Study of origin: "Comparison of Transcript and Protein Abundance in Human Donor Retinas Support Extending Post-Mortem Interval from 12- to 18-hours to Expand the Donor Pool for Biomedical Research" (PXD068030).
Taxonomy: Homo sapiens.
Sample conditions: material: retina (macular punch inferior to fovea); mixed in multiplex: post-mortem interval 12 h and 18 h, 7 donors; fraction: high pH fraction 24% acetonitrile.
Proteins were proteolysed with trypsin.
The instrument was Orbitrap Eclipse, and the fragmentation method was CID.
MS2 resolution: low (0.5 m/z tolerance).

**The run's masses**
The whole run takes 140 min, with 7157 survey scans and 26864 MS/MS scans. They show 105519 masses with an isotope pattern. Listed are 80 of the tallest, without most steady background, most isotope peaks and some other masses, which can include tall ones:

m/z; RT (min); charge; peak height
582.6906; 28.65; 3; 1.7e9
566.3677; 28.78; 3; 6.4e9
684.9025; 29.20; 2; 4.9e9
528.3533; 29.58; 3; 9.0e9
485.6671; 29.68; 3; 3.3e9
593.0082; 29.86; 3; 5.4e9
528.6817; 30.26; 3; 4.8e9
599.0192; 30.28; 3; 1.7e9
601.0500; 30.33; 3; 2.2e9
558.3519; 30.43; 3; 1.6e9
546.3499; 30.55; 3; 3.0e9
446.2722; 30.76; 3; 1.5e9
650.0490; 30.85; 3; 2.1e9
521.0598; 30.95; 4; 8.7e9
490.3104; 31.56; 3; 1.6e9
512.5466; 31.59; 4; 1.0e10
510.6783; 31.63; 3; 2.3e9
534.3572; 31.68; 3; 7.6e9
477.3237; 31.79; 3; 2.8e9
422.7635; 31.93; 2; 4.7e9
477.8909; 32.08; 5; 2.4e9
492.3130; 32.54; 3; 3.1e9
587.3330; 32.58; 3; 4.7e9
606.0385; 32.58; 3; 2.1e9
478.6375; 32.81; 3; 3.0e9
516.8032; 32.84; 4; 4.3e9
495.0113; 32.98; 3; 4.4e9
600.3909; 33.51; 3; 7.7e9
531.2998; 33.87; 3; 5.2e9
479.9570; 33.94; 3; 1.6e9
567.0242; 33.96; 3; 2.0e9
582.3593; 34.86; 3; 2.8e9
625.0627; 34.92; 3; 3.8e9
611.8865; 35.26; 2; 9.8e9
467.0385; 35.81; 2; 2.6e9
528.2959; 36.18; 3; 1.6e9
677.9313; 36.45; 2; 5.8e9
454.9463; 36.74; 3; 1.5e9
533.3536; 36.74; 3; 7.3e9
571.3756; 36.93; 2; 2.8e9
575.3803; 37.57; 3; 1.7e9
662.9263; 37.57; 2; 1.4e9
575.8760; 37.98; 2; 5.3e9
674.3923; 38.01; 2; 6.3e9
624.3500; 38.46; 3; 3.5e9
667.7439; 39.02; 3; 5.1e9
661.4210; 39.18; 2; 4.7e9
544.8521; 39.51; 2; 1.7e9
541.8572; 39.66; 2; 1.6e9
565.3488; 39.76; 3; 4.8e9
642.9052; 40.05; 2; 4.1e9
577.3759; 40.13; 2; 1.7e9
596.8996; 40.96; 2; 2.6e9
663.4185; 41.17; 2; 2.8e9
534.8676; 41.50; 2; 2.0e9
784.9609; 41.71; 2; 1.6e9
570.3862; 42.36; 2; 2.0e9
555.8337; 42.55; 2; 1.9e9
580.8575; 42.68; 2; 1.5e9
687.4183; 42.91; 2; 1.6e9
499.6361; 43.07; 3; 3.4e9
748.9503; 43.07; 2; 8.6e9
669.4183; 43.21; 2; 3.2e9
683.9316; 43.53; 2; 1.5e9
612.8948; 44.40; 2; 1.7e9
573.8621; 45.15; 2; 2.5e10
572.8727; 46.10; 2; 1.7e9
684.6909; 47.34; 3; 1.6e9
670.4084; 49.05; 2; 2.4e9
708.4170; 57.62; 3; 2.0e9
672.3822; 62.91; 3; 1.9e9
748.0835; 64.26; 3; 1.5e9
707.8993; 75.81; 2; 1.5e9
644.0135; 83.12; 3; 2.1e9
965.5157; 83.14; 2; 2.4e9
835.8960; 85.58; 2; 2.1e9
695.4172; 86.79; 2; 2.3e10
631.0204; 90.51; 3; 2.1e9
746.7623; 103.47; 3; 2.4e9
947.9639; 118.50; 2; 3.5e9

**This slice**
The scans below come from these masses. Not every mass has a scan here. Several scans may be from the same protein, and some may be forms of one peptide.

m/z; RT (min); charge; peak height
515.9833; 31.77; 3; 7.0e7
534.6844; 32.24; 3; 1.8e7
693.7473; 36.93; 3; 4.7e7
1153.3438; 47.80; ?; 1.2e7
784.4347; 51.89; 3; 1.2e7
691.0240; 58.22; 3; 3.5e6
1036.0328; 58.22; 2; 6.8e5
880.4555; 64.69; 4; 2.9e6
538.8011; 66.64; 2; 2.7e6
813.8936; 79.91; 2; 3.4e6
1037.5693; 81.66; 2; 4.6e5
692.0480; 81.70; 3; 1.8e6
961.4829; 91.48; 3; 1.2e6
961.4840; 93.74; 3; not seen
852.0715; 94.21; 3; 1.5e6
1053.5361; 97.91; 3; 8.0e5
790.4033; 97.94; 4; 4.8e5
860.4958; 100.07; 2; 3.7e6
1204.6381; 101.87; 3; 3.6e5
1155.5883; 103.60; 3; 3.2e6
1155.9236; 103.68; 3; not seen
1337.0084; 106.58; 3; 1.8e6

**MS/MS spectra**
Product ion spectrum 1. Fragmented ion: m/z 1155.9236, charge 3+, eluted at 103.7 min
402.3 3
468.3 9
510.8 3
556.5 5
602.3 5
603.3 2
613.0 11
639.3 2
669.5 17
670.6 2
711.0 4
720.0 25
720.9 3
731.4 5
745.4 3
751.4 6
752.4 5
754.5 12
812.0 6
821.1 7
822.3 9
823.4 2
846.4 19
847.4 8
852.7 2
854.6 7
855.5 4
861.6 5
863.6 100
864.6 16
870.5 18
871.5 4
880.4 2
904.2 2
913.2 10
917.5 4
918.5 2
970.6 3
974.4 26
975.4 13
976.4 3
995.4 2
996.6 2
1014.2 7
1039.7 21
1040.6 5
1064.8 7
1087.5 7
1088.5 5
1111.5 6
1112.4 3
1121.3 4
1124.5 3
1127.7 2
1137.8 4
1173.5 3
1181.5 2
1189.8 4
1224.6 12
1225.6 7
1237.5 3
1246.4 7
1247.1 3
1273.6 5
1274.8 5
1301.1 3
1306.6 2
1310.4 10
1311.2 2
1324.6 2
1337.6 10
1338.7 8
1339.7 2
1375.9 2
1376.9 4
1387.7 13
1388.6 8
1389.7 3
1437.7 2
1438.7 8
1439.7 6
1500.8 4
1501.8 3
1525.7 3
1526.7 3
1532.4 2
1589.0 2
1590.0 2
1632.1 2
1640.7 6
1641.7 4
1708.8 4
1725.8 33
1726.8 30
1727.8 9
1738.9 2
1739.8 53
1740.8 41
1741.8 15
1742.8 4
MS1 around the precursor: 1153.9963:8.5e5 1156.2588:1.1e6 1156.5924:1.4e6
Marked peaks:
y16(2+): 863.6
b13: 1739.8
b13 isotope: 1740.8
y16: 1725.8
y16 isotope: 1726.8
y9: 974.4
b10(2+): 720.0
b16(2+): 1039.7
y7: 846.4
b13(2+): 870.5
b9(2+): 669.5
y9 isotope: 975.4
y13: 1387.7
b8: 1224.6
b8(2+): 613.0
y17(2+): 913.2
b9: 1337.6
b22(2+): 1310.4
b5: 822.3
b1: 468.3
b9 isotope: 1338.7
b10: 1438.7
y7 isotope: 847.4
y13 isotope: 1388.6
y10: 1087.5
b8 isotope: 1225.6
b4: 751.4
b7: 1111.5
b10 isotope: 1439.7
b12: 1640.7
y5: 602.3
y6: 731.4
y12: 1273.6
y10 isotope: 1088.5
y8: 917.5
b12 isotope: 1641.7
y14: 1500.8
b11: 1525.7
b7 isotope: 1112.4
y3: 402.3
b11 isotope: 1526.7
y14 isotope: 1501.8
y8 isotope: 918.5
y5 isotope: 603.3
b5 isotope: 823.4
What it could be:
- [+304.2071]-YPSVAC[+57.0215]EILTSDVPQINDALGADESLLNR via the M+1 peak | 0.99
Protein: Serine/threonine-protein phosphatase 6 regulatory subunit 1 (PPP6R1, Q9UPN7)

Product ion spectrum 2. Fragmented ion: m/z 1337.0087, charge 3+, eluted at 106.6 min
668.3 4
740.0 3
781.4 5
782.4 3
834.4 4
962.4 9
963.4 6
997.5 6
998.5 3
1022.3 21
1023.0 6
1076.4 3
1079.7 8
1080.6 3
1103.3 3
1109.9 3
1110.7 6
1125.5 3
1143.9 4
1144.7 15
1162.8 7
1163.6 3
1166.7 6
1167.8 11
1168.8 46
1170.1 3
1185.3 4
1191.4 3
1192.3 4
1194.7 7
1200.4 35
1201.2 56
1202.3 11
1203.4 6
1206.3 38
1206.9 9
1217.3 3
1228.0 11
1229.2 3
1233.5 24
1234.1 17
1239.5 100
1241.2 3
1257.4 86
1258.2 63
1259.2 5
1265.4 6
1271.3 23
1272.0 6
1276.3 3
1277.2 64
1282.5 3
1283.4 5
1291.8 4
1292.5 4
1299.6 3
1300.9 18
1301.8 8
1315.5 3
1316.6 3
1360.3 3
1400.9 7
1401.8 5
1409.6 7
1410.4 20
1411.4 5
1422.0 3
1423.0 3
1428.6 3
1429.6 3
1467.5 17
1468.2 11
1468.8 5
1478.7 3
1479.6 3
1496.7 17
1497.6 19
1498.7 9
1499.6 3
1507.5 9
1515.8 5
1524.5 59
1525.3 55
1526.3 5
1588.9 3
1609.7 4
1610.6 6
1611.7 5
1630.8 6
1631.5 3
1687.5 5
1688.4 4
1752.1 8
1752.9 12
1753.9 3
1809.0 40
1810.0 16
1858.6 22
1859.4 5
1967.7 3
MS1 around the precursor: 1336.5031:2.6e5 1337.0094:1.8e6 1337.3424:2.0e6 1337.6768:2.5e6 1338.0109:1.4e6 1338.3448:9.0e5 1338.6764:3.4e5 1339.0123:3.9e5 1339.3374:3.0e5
Marked peaks:
y19(2+) or b17(2+): 1257.4
b22(2+): 1524.5
y18(2+): 1200.4
b13(2+): 1022.3
b18(2+): 1300.9
y13: 1496.7
b21(2+): 1467.5
y28(2+): 1752.9
b8: 1167.8
y8: 962.4
b26(2+): 1752.1
y12: 1409.6
y8 isotope: 963.4
b6: 997.5
b25(2+): 1687.5
y14: 1609.7
b5: 834.4
y9: 1076.4
b6 isotope: 998.5
What it could be:
- [+304.2071]-SLAEEYGLDTINK[+304.2071]DEIISSMDNPDNEIVLY | 0.99
Protein: NEDD8-activating enzyme E1 regulatory subunit (NAE1, Q13564)

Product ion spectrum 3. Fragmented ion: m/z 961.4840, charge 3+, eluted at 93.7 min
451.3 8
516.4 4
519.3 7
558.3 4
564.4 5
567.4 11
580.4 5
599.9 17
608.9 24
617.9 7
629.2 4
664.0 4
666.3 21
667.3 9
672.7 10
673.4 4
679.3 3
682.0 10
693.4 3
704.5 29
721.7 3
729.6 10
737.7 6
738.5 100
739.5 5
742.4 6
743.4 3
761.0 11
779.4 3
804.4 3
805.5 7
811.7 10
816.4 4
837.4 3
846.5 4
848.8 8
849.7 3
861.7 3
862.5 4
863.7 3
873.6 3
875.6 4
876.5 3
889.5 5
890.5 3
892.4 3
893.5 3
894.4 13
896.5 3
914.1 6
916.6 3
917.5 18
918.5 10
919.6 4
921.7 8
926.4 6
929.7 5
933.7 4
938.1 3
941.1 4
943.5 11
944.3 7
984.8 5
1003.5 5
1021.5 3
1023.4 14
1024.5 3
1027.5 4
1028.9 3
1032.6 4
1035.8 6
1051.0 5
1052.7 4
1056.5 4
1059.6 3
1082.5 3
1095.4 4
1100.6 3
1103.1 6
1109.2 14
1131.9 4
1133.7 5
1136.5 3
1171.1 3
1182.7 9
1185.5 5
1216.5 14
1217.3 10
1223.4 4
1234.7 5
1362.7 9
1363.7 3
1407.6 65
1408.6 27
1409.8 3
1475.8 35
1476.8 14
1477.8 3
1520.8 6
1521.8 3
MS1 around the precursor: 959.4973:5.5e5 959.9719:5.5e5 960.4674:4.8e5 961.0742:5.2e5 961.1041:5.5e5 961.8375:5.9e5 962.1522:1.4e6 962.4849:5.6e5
Marked peaks:
b11(2+): 738.5
y12: 1407.6
b11: 1475.8
y12(2+): 704.5
y12 isotope: 1408.6
y5: 666.3
b18(2+): 1109.2
b11 isotope: 1476.8
y8: 1023.4
y7: 894.4
y13(2+): 761.0
b8(2+): 567.4
b10(2+): 682.0
b11-H2O(2+): 729.6
y5 isotope: 667.3
b10: 1362.7
y21(2+) or b19(2+): 1182.7
b15-H2O(2+): 921.7
b5: 805.5
y13: 1520.8
b8: 1133.7
b9: 1234.7
b7: 1032.6
y13 isotope: 1521.8
b10 isotope: 1363.7
y9: 1136.5
y8 isotope: 1024.5
y6: 779.4
What it could be:
- [+304.2071]-N[+0.9840]VNTALNTTQIPSSIEDIFNDDR | 0.55
- [+304.2071]-NVN[+0.9840]TALNTTQIPSSIEDIFNDDR | 0.20
- [+304.2071]-NVNTALN[+0.9840]TTQIPSSIEDIFNDDR | 0.20
Protein: NEDD8-activating enzyme E1 regulatory subunit (NAE1, Q13564)

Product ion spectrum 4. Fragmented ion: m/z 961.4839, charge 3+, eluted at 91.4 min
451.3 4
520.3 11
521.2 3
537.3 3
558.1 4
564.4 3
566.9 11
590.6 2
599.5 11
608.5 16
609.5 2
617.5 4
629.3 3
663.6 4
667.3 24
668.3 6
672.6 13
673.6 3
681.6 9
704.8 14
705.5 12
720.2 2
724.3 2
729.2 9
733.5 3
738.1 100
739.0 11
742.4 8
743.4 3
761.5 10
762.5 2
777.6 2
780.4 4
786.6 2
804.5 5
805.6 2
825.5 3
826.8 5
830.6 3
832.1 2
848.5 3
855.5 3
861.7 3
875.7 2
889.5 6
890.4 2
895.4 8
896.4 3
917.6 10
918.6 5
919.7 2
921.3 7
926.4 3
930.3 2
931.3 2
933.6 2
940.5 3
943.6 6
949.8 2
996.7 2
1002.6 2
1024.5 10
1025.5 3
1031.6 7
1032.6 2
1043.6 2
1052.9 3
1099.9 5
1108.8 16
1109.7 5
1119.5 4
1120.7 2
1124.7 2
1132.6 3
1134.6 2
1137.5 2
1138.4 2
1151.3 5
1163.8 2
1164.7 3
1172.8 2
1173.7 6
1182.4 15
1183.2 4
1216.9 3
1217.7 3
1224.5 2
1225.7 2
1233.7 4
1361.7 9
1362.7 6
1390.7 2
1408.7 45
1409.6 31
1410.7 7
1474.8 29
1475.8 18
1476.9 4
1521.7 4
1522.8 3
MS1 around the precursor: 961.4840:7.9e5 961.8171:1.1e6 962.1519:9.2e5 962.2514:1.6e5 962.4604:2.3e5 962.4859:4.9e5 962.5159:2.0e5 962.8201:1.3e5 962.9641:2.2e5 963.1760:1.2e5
Marked peaks:
b11(2+): 738.1
y12: 1408.7
y12 isotope: 1409.6
b11: 1474.8
y5: 667.3
b11 isotope: 1475.8
b18(2+): 1108.8
b19(2+): 1182.4
y12(2+): 704.8
b8(2+): 566.9
y4: 520.3
b6: 917.6
y8: 1024.5
y13(2+): 761.5
b10(2+): 681.6
b10: 1361.7
b11-H2O(2+): 729.2
y7: 895.4
b7: 1031.6
y5 isotope: 668.3
b10 isotope: 1362.7
b5: 804.5
b6 isotope: 918.6
y13: 1521.7
b9: 1233.7
y9-H2O: 1119.5
y6: 780.4
y14(2+): 825.5
y7 isotope: 896.4
y8 isotope: 1025.5
y13 isotope: 1522.8
y16(2+): 926.4
y4 isotope: 521.2
b8: 1132.6
b4: 733.5
y9: 1137.5
b7 isotope: 1032.6
b5 isotope: 805.6
y9 isotope: 1138.4
y9-H2O isotope: 1120.7
y10: 1224.5
What it could be:
- [+304.2071]-NVNTALNTTQIPSSIEDIFN[+0.9840]DDR | 0.95
Protein: NEDD8-activating enzyme E1 regulatory subunit (NAE1, Q13564)

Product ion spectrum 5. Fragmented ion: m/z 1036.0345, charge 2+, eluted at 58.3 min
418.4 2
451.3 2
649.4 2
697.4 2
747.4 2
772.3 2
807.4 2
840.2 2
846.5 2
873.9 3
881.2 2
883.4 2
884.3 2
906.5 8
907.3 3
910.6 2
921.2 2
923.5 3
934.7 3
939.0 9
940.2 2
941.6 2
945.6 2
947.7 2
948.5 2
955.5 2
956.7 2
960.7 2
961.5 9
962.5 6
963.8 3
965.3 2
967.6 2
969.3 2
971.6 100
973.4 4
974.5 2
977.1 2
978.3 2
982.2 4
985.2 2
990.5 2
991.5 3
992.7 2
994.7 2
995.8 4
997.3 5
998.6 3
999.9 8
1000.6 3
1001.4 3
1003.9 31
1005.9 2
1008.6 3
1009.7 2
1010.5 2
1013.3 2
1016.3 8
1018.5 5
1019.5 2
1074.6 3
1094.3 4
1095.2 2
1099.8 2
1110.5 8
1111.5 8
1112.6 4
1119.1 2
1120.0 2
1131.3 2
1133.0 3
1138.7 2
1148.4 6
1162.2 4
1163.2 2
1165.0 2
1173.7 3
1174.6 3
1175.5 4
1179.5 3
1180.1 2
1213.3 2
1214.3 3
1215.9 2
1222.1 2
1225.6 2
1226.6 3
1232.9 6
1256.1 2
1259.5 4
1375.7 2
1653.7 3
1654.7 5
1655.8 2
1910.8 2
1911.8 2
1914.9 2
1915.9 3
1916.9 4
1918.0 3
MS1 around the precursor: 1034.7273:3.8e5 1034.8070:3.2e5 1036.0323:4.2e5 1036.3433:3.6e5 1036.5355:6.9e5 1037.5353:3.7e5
Marked peaks:
b6: 961.5
y9: 1110.5
b6 isotope: 962.5
y8: 997.3
b7: 1074.6
y14: 1653.7
b5: 846.5
y10: 1225.6
b4: 747.4
b1: 418.4
What it could be:
- [+304.2071]-ISNQVDLSNVC[+57.0215]AQYR | 0.90
Protein: Nuclear pore complex protein Nup155 (NUP155, O75694)

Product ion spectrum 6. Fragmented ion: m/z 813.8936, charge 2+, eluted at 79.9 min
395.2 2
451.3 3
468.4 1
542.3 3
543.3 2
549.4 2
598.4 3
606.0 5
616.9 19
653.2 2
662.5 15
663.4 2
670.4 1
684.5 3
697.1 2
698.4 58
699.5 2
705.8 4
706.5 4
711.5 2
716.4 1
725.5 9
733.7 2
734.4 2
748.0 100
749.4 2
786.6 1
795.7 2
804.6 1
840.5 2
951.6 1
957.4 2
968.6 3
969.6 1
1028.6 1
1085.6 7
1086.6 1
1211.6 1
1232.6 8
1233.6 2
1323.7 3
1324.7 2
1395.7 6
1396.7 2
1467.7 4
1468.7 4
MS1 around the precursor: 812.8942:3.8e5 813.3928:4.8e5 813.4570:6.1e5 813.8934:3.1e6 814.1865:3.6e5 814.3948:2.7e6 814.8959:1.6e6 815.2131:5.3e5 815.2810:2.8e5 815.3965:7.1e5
Marked peaks:
b7: 1232.6
b6: 1085.6
b8: 1395.7
b3: 684.5
y4: 542.3
b5: 957.4
b7 isotope: 1233.6
b8 isotope: 1396.7
y3: 395.2
b6 isotope: 1086.6
What it could be:
- [+304.2071]-YTDC[+57.0215]LQFYVN | 0.90
Protein: Reticulon-1 (RTN1, Q16799)

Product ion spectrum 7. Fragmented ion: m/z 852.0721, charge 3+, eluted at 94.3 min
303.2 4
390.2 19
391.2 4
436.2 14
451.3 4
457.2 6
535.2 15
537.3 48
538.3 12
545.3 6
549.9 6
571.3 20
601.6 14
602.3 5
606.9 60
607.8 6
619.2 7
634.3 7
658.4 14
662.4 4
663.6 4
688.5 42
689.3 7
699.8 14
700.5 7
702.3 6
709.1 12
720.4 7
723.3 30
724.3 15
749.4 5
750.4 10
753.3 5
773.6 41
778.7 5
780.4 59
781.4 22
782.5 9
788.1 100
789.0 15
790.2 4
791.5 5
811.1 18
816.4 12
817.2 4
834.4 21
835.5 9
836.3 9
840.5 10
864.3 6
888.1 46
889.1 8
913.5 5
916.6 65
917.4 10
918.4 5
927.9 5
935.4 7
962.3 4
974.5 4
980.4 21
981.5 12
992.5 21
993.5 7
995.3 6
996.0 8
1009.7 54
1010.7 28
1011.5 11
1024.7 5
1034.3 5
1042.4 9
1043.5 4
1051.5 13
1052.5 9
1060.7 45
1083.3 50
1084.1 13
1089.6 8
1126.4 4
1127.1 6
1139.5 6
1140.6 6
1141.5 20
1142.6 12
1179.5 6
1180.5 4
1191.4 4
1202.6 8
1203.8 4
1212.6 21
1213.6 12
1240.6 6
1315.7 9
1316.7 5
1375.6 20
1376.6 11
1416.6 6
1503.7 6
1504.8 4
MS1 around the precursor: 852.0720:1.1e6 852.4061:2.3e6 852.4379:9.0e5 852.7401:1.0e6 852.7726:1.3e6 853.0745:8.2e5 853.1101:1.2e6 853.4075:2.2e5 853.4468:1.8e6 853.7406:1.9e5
Marked peaks:
b11(2+): 788.1
b14(2+): 916.6
b8(2+): 606.9
y6: 780.4
b15(2+): 1009.7
b16(2+): 1083.3
y4: 537.3
b13(2+): 888.1
b9(2+): 688.5
y5: 723.3
y6 isotope: 781.4
y7-NH3: 834.4
b8: 1212.6
y8: 980.4
b7: 1141.5
b7(2+): 571.3
b9: 1375.6
y3: 390.2
y5 isotope: 724.3
y9: 1051.5
b7 isotope: 1142.6
y8 isotope: 981.5
b8 isotope: 1213.6
y4 isotope: 538.3
b9 isotope: 1376.6
b4: 750.4
b6: 1042.4
y9 isotope: 1052.5
y7-NH3 isotope: 835.5
b3-H2O: 619.2
b10: 1503.7
y10: 1179.5
b5: 913.5
y3 isotope: 391.2
b6 isotope: 1043.5
y10 isotope: 1180.5
b10 isotope: 1504.8
y2: 303.2
What it could be:
- [+304.2071]-DGC[+57.0215]LYEVAYQAEAGWFSQR | 0.99
Protein: Nuclear pore complex protein Nup155 (NUP155, O75694)

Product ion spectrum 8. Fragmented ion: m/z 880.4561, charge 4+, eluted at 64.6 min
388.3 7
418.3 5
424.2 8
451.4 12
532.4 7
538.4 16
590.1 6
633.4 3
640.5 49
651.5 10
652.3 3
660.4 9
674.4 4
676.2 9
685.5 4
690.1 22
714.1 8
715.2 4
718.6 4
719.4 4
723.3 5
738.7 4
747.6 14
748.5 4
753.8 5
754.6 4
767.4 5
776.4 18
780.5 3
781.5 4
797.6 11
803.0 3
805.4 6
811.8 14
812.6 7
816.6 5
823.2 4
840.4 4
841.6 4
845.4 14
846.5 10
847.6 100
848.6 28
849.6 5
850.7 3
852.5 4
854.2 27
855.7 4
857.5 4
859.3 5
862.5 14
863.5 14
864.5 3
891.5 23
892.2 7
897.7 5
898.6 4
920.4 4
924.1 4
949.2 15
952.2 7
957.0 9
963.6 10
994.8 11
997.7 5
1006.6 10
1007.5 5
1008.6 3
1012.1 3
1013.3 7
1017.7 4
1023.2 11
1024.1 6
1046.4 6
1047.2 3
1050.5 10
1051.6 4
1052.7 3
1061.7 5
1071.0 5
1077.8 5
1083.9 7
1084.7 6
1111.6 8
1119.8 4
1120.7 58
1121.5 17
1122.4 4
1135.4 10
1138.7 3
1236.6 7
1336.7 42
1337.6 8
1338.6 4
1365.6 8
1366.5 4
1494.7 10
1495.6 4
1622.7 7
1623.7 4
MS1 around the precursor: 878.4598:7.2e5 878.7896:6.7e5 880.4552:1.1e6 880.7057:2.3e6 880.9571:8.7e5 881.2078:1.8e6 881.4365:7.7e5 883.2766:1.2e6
Marked peaks:
y5: 847.6
b19(2+): 1120.7
y6(2+): 640.5
b20(2+): 1336.7
y5 isotope: 848.6
b6: 891.5
y7(2+): 690.1
b5: 776.4
y2: 538.4
y12(2+): 949.2
b13(2+): 811.8
y1: 451.4
y9(2+): 797.6
b8: 1135.4
b16(2+): 963.6
b7 or b17(2+): 1006.6
y3: 651.5
b11: 1494.7
b10: 1365.6
b9: 1236.6
y14(2+): 1013.3
b13: 1622.7
b1: 418.3
b18(2+): 1071.0
b11 isotope: 1495.6
b10 isotope: 1366.5
b13 isotope: 1623.7
b14(2+): 840.4
y3 isotope: 652.3
What it could be:
- [+304.2071]-IGDGEDDETEEGAGDMSQVK[+304.2071]PVLSK[+304.2071] | 0.99
Protein: C-Jun-amino-terminal kinase-interacting protein 3 (MAPK8IP3, Q9UPT6)

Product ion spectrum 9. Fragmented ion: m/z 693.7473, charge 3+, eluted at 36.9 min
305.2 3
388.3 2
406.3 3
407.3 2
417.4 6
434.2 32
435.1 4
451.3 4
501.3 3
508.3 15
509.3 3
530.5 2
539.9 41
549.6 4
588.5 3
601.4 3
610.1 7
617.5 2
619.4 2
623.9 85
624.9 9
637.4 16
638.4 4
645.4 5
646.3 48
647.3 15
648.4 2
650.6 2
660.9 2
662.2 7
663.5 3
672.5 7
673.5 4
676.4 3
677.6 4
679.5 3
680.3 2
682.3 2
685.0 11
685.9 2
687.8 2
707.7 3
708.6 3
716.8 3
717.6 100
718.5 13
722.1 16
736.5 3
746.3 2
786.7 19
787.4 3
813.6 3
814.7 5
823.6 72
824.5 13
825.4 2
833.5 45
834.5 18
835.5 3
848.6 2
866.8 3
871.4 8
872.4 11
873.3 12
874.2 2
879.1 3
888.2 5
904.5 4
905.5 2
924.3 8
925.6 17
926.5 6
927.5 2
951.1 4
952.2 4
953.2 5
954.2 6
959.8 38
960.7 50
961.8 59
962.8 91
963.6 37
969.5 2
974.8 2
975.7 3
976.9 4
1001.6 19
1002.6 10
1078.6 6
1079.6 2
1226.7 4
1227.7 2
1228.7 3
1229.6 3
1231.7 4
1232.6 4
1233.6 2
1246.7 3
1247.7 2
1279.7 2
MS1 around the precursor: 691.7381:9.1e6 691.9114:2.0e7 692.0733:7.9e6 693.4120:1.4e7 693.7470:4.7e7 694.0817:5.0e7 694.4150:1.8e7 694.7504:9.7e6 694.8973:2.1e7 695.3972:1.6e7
Marked peaks:
y8(2+): 717.6
b6(2+): 623.9
y10(2+): 823.6
b3: 646.3
y5: 833.5
b4(2+): 539.9
b1: 434.2
b9(2+): 786.7
y7: 1001.6
y5 isotope: 834.5
y3: 637.4
b8(2+): 722.1
y2: 508.3
b3 isotope: 647.3
y7 isotope: 1002.6
b7(2+): 672.5
y5(2+): 417.4
b4: 1078.6
y3 isotope: 638.4
y6: 904.5
y1: 451.3
b1 isotope: 435.1
y2 isotope: 509.3
b5(2+): 588.5
a1: 406.3
b6-H2O: 1228.7
b6: 1246.7
y7(2+): 501.3
y4: 736.5
b4 isotope: 1079.6
b6 isotope: 1247.7
y6 isotope: 905.5
What it could be:
- [+304.2071]-EPDK[+304.2071]PAPVEGK[+304.2071] | 0.99
Protein: Reticulon-1 (RTN1, Q16799)

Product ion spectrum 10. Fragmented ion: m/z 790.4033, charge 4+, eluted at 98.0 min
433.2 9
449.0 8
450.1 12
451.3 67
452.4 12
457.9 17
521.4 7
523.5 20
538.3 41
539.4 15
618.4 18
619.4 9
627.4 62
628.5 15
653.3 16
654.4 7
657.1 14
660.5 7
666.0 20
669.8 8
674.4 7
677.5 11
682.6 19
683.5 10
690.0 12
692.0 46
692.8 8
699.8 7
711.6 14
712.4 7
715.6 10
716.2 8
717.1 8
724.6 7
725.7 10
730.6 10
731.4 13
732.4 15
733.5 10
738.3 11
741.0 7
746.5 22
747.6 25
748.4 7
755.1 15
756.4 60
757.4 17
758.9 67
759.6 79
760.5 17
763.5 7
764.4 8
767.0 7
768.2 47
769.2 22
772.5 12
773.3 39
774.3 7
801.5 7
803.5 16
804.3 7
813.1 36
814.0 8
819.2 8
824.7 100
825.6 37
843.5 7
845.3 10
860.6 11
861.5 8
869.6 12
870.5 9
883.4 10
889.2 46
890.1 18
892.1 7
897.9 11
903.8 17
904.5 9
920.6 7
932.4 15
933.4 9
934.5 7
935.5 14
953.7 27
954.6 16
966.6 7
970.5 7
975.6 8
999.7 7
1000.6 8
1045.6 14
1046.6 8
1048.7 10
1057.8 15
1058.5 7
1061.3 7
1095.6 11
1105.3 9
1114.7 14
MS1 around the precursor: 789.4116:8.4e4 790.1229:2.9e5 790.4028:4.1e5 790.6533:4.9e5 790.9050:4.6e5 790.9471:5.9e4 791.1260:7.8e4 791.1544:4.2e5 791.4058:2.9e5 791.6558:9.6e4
Marked peaks:
b13(2+): 824.7
b12-H2O(2+): 758.9
y1: 451.3
y9(2+): 627.4
y11(2+): 756.4
b12(2+) or y4: 768.2
b14(2+): 889.2
y10(2+): 692.0
y2: 538.3
y12(2+): 813.1
b15(2+): 953.7
y3: 653.3
b5: 732.4
y2 isotope: 539.4
b8: 1045.6
y1 isotope: 452.4
y13(2+): 869.6
y5: 883.4
b8 isotope: 1046.6
b6-H2O: 801.5
y6: 970.5
y3 isotope: 654.4
What it could be:
- [+304.2071]-TGGVLSLIDC[+57.0215]TLIEEPDASDDDSK[+304.2071] | 0.99
Protein: Ras-specific guanine nucleotide-releasing factor 2 (RASGRF2, O14827)

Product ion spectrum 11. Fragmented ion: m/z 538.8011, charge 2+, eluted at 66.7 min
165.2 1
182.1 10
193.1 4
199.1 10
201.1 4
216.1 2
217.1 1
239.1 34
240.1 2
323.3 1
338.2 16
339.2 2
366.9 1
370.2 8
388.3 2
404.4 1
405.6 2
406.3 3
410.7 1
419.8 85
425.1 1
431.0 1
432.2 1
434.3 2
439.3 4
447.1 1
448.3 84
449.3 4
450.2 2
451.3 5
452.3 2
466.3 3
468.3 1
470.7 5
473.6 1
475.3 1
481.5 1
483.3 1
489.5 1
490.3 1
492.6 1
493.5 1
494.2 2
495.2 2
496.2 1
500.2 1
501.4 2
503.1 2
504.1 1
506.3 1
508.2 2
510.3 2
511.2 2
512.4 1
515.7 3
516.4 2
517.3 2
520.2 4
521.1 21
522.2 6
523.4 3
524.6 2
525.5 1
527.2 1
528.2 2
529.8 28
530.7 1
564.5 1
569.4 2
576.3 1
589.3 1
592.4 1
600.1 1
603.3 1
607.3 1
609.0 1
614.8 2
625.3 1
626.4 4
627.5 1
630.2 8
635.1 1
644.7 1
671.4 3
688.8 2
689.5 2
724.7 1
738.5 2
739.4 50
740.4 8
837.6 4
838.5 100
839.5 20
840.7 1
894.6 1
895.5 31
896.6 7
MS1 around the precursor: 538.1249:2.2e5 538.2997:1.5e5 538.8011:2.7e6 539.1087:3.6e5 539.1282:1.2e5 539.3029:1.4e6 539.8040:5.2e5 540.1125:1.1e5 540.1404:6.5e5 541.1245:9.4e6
Marked peaks:
b5: 838.5
b4: 739.4
y2: 239.1
b6: 895.5
precursor-H2O(2+): 529.8
b5 isotope: 839.5
y3: 338.2
y1: 182.1
b4 isotope: 740.4
b6 isotope: 896.6
y4: 451.3
b3: 626.4
b1: 406.3
y6: 671.4
y5: 508.2
b2: 569.4
y4 isotope: 452.3
b3 isotope: 627.5
What it could be:
- [+304.2071]-TYGLVGY | 0.99
Protein: NEDD8-activating enzyme E1 regulatory subunit (NAE1, Q13564)

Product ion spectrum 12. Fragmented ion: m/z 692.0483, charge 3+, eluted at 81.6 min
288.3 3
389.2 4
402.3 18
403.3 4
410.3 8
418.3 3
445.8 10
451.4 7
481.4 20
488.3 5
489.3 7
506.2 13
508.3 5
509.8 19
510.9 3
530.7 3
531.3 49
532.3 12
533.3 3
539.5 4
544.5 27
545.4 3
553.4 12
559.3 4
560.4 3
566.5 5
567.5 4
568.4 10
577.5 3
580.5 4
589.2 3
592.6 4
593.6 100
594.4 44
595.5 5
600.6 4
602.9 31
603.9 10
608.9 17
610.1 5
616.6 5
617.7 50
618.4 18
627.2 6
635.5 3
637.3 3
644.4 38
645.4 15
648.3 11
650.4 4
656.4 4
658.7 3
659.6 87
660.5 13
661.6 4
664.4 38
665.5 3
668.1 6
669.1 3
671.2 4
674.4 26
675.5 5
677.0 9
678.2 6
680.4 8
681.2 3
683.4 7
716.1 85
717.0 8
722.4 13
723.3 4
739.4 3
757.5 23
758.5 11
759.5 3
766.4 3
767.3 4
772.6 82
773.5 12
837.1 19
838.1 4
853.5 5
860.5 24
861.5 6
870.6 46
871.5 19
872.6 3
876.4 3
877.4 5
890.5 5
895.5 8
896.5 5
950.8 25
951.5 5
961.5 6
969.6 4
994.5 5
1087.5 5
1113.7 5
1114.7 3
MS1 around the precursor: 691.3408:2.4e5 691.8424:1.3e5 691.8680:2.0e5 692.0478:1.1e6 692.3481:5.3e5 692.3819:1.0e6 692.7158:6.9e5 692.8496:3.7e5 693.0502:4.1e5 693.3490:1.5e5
Marked peaks:
b11(2+): 659.6
b12(2+): 716.1
b13(2+): 772.6
y4: 531.3
y7: 870.6
y5: 644.4
b10(2+): 602.9
b9-H2O(2+): 544.5
b16(2+): 950.8
y6: 757.5
b7(2+): 481.4
b14(2+): 837.1
y7 isotope: 871.5
b8(2+): 509.8
y3: 402.3
y5 isotope: 645.4
b4: 722.4
y4 isotope: 532.3
b9(2+): 553.4
y6 isotope: 758.5
y13(2+): 677.0
b7: 961.5
y10: 1113.7
b6: 890.5
a2: 508.3
y7-NH3: 853.5
y8: 969.6
y3 isotope: 403.3
b4 isotope: 723.3
y2: 288.3
y10 isotope: 1114.7
y6-H2O: 739.4
What it could be:
- [+304.2071]-AC[+57.0215]AN[+0.9840]PAAGSVILLENLR | 0.85
Protein: Phosphoglycerate kinase 1 (PGK1, P00558)

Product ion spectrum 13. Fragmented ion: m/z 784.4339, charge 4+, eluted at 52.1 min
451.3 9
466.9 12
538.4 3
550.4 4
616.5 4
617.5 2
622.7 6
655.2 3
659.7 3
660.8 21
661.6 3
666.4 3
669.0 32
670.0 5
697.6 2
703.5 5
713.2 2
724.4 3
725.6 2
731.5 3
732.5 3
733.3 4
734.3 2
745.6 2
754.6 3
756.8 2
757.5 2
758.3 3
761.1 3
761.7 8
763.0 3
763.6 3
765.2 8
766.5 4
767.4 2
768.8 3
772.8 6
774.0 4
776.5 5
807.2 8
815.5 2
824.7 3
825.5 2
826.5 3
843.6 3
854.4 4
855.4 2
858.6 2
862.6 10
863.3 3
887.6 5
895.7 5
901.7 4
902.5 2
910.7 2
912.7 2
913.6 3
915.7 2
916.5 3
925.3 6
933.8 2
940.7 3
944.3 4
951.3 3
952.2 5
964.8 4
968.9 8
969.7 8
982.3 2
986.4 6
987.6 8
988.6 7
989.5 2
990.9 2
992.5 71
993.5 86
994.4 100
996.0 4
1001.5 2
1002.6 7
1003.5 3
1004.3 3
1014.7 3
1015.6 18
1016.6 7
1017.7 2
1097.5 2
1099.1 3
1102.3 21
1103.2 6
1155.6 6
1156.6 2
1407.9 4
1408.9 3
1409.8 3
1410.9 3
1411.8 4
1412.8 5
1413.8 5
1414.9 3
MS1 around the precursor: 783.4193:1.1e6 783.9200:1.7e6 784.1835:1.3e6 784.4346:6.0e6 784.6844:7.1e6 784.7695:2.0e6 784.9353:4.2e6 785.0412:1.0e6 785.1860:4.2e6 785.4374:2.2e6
Marked peaks:
y15(3+): 660.8
b18(2+): 1102.3
y5(2+): 466.9
b21(3+): 862.6
y1: 451.3
b8: 1155.6
y4: 776.5
y2: 550.4
b5: 854.4
b8 isotope: 1156.6
b5 isotope: 855.4
What it could be:
- [+304.2071]-GLSYETAENPRPVGQLADRPEVK[+304.2071] | 0.99
Protein: Reticulon-1 (RTN1, Q16799)

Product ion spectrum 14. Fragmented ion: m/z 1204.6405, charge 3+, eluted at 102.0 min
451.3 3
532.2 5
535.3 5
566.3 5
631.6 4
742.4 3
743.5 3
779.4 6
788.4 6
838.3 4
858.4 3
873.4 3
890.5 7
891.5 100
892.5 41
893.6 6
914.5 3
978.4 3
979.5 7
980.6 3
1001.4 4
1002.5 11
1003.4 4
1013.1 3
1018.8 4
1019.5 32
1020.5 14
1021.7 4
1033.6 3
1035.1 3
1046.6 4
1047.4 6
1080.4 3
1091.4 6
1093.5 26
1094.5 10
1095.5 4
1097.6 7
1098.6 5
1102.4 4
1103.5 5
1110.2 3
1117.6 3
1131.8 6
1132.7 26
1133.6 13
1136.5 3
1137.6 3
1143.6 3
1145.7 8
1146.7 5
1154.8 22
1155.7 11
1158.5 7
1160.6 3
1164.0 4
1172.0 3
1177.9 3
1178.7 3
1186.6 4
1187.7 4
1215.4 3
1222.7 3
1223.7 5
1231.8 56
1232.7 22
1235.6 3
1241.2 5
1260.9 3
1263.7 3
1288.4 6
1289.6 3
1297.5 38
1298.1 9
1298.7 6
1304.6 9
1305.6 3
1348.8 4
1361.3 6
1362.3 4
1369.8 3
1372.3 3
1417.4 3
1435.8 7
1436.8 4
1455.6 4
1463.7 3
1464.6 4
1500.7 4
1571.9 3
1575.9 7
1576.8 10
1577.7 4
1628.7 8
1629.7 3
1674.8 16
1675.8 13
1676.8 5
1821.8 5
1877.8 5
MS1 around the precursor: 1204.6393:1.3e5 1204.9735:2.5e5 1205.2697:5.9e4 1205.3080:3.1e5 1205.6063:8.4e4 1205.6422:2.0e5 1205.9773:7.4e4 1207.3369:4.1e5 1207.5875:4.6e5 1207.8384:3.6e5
Marked peaks:
y5: 891.5
b20-H2O(2+): 1231.8
b21(2+): 1297.5
y6: 1019.5
b7: 1093.5
y7 or y17(2+): 1132.7
b18(2+): 1154.8
b13: 1674.8
y6 isotope: 1020.5
b13 isotope: 1675.8
y6-NH3: 1002.5
b7 isotope: 1094.5
y9: 1304.6
b12: 1575.9
b6: 979.5
b4: 779.4
b2: 535.3
y2: 566.3
y8-NH3: 1186.6
b10: 1348.8
y8-NH3 isotope: 1187.7
y6-NH3 isotope: 1003.4
y23(2+): 1417.4
y9 isotope: 1305.6
y1: 451.3
y5-H2O: 873.4
b6 isotope: 980.6
b16(2+): 1033.6
What it could be:
- [+304.2071]-ETPFLSNPGTNLVFEDEITALQPEVDK[+304.2071] | 0.99
Protein: 5'-nucleotidase (NT5E, P21589)

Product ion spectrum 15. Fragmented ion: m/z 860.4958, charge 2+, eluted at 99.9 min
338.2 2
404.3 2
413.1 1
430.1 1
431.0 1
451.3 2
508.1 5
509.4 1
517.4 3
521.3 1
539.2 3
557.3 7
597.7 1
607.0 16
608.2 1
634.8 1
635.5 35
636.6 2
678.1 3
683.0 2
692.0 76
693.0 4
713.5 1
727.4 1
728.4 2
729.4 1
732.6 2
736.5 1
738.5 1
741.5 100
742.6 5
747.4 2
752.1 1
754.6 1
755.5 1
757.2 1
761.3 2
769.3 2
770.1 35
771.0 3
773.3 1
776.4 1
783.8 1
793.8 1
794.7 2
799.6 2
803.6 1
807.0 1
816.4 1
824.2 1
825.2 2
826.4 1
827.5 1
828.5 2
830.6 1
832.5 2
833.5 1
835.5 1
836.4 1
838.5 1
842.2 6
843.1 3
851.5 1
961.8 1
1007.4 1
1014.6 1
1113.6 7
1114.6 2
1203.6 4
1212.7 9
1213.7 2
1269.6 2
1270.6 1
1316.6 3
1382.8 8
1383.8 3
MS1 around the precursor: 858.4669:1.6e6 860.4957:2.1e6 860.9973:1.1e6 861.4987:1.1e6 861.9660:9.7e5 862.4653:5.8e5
Marked peaks:
b9(2+): 607.0
b9: 1212.7
b11: 1382.8
b8: 1113.6
y12: 1203.6
y13: 1316.6
b11 isotope: 1383.8
b2: 517.4
b9 isotope: 1213.7
b1: 404.3
y3: 338.2
b10: 1269.6
b8 isotope: 1114.6
b10 isotope: 1270.6
What it could be:
- [+304.2071]-VLPVGDEVVGIVGY | 0.99
Protein: 5'-nucleotidase (NT5E, P21589)

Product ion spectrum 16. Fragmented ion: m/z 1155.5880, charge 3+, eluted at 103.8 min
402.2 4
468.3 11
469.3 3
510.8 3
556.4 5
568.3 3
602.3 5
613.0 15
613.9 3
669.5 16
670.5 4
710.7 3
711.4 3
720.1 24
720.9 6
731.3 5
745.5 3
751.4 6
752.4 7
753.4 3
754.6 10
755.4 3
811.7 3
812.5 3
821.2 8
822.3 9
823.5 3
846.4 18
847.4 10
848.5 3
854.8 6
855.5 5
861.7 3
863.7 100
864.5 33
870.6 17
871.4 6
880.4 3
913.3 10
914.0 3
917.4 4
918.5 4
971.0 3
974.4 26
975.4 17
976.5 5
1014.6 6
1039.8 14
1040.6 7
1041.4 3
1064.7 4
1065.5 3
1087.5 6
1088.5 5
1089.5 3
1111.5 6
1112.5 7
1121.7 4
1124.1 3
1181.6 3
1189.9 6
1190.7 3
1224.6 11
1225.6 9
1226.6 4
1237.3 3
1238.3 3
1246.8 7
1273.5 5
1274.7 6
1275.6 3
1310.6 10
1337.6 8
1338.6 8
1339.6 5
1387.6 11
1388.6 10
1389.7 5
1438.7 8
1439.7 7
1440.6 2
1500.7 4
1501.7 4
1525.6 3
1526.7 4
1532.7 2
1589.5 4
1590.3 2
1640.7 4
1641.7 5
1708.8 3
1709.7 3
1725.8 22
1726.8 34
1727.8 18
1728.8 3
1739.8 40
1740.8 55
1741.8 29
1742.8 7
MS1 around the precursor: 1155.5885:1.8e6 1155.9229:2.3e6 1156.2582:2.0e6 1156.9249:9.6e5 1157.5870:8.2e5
Marked peaks:
y16(2+): 863.7
b13: 1739.8
y9: 974.4
b10(2+): 720.1
y16: 1725.8
y7: 846.4
y9 isotope: 975.4
b13(2+): 870.6
b9(2+): 669.5
b8(2+): 613.0
b16(2+): 1039.8
b8: 1224.6
y13: 1387.6
b1: 468.3
b22(2+): 1310.6
y17(2+): 913.3
y13 isotope: 1388.6
y7 isotope: 847.4
b5: 822.3
b8 isotope: 1225.6
b9: 1337.6
b9 isotope: 1338.6
b10: 1438.7
b10 isotope: 1439.7
b21(2+): 1274.7
b7: 1111.5
y10: 1087.5
b4: 751.4
y10 isotope: 1088.5
y5: 602.3
y12: 1273.5
y6: 731.3
b12 isotope: 1641.7
y8: 917.4
b12: 1640.7
y14 isotope: 1501.7
y20(2+): 1064.7
y14: 1500.7
y3: 402.2
b1 isotope: 469.3
What it could be:
- [+304.2071]-YPSVAC[+57.0215]EILTSDVPQINDALGADESLLNR | 0.99
Protein: Serine/threonine-protein phosphatase 6 regulatory subunit 1 (PPP6R1, Q9UPN7)

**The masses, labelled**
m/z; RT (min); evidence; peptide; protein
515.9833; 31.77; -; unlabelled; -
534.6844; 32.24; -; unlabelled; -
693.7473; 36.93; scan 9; [+304.2071]-EPDK[+304.2071]PAPVEGK[+304.2071]; RTN1
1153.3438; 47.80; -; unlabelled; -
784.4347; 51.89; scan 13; [+304.2071]-GLSYETAENPRPVGQLADRPEVK[+304.2071]; RTN1
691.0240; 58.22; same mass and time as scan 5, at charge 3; [+304.2071]-ISNQVDLSNVC[+57.0215]AQYR; NUP155
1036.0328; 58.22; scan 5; [+304.2071]-ISNQVDLSNVC[+57.0215]AQYR; NUP155
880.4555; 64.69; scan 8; [+304.2071]-IGDGEDDETEEGAGDMSQVK[+304.2071]PVLSK[+304.2071]; MAPK8IP3
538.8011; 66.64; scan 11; [+304.2071]-TYGLVGY; NAE1
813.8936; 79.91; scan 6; [+304.2071]-YTDC[+57.0215]LQFYVN; RTN1
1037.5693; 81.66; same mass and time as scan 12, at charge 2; [+304.2071]-AC[+57.0215]AN[+0.9840]PAAGSVILLENLR; PGK1
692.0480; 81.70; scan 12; [+304.2071]-AC[+57.0215]AN[+0.9840]PAAGSVILLENLR; PGK1
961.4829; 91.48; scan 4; [+304.2071]-NVNTALNTTQIPSSIEDIFN[+0.9840]DDR; NAE1
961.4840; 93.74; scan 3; [+304.2071]-N[+0.9840]VNTALNTTQIPSSIEDIFNDDR (site uncertain); NAE1
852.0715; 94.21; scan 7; [+304.2071]-DGC[+57.0215]LYEVAYQAEAGWFSQR; NUP155
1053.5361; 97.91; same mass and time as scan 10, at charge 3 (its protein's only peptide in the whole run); [+304.2071]-TGGVLSLIDC[+57.0215]TLIEEPDASDDDSK[+304.2071]; RASGRF2 (rests on one peptide)
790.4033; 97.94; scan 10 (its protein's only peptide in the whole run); [+304.2071]-TGGVLSLIDC[+57.0215]TLIEEPDASDDDSK[+304.2071]; RASGRF2 (rests on one peptide)
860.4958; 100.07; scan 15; [+304.2071]-VLPVGDEVVGIVGY; NT5E
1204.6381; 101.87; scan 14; [+304.2071]-ETPFLSNPGTNLVFEDEITALQPEVDK[+304.2071]; NT5E
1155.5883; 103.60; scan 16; [+304.2071]-YPSVAC[+57.0215]EILTSDVPQINDALGADESLLNR; PPP6R1
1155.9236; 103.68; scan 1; [+304.2071]-YPSVAC[+57.0215]EILTSDVPQINDALGADESLLNR via the M+1 peak; PPP6R1
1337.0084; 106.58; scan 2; [+304.2071]-SLAEEYGLDTINK[+304.2071]DEIISSMDNPDNEIVLY; NAE1

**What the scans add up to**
- Scans 2, 3, 4 and 11: 3 peptides of NEDD8-activating enzyme E1 regulatory subunit (NAE1, Q13564). These scans cover residues 155-161, 271-293 and 397-426 of its 534 residues.
- Scans 5 and 7: 2 peptides of Nuclear pore complex protein Nup155 (NUP155, O75694). These scans cover residues 232-250 and 907-921 of its 1391 residues.
- Scans 6, 9 and 13: 3 peptides of Reticulon-1 (RTN1, Q16799). These scans cover residues 238-248, 365-387 and 675-684 of its 776 residues.
- Scans 14 and 15: 2 peptides of 5'-nucleotidase (NT5E, P21589). These scans cover residues 163-176 and 180-206 of its 574 residues.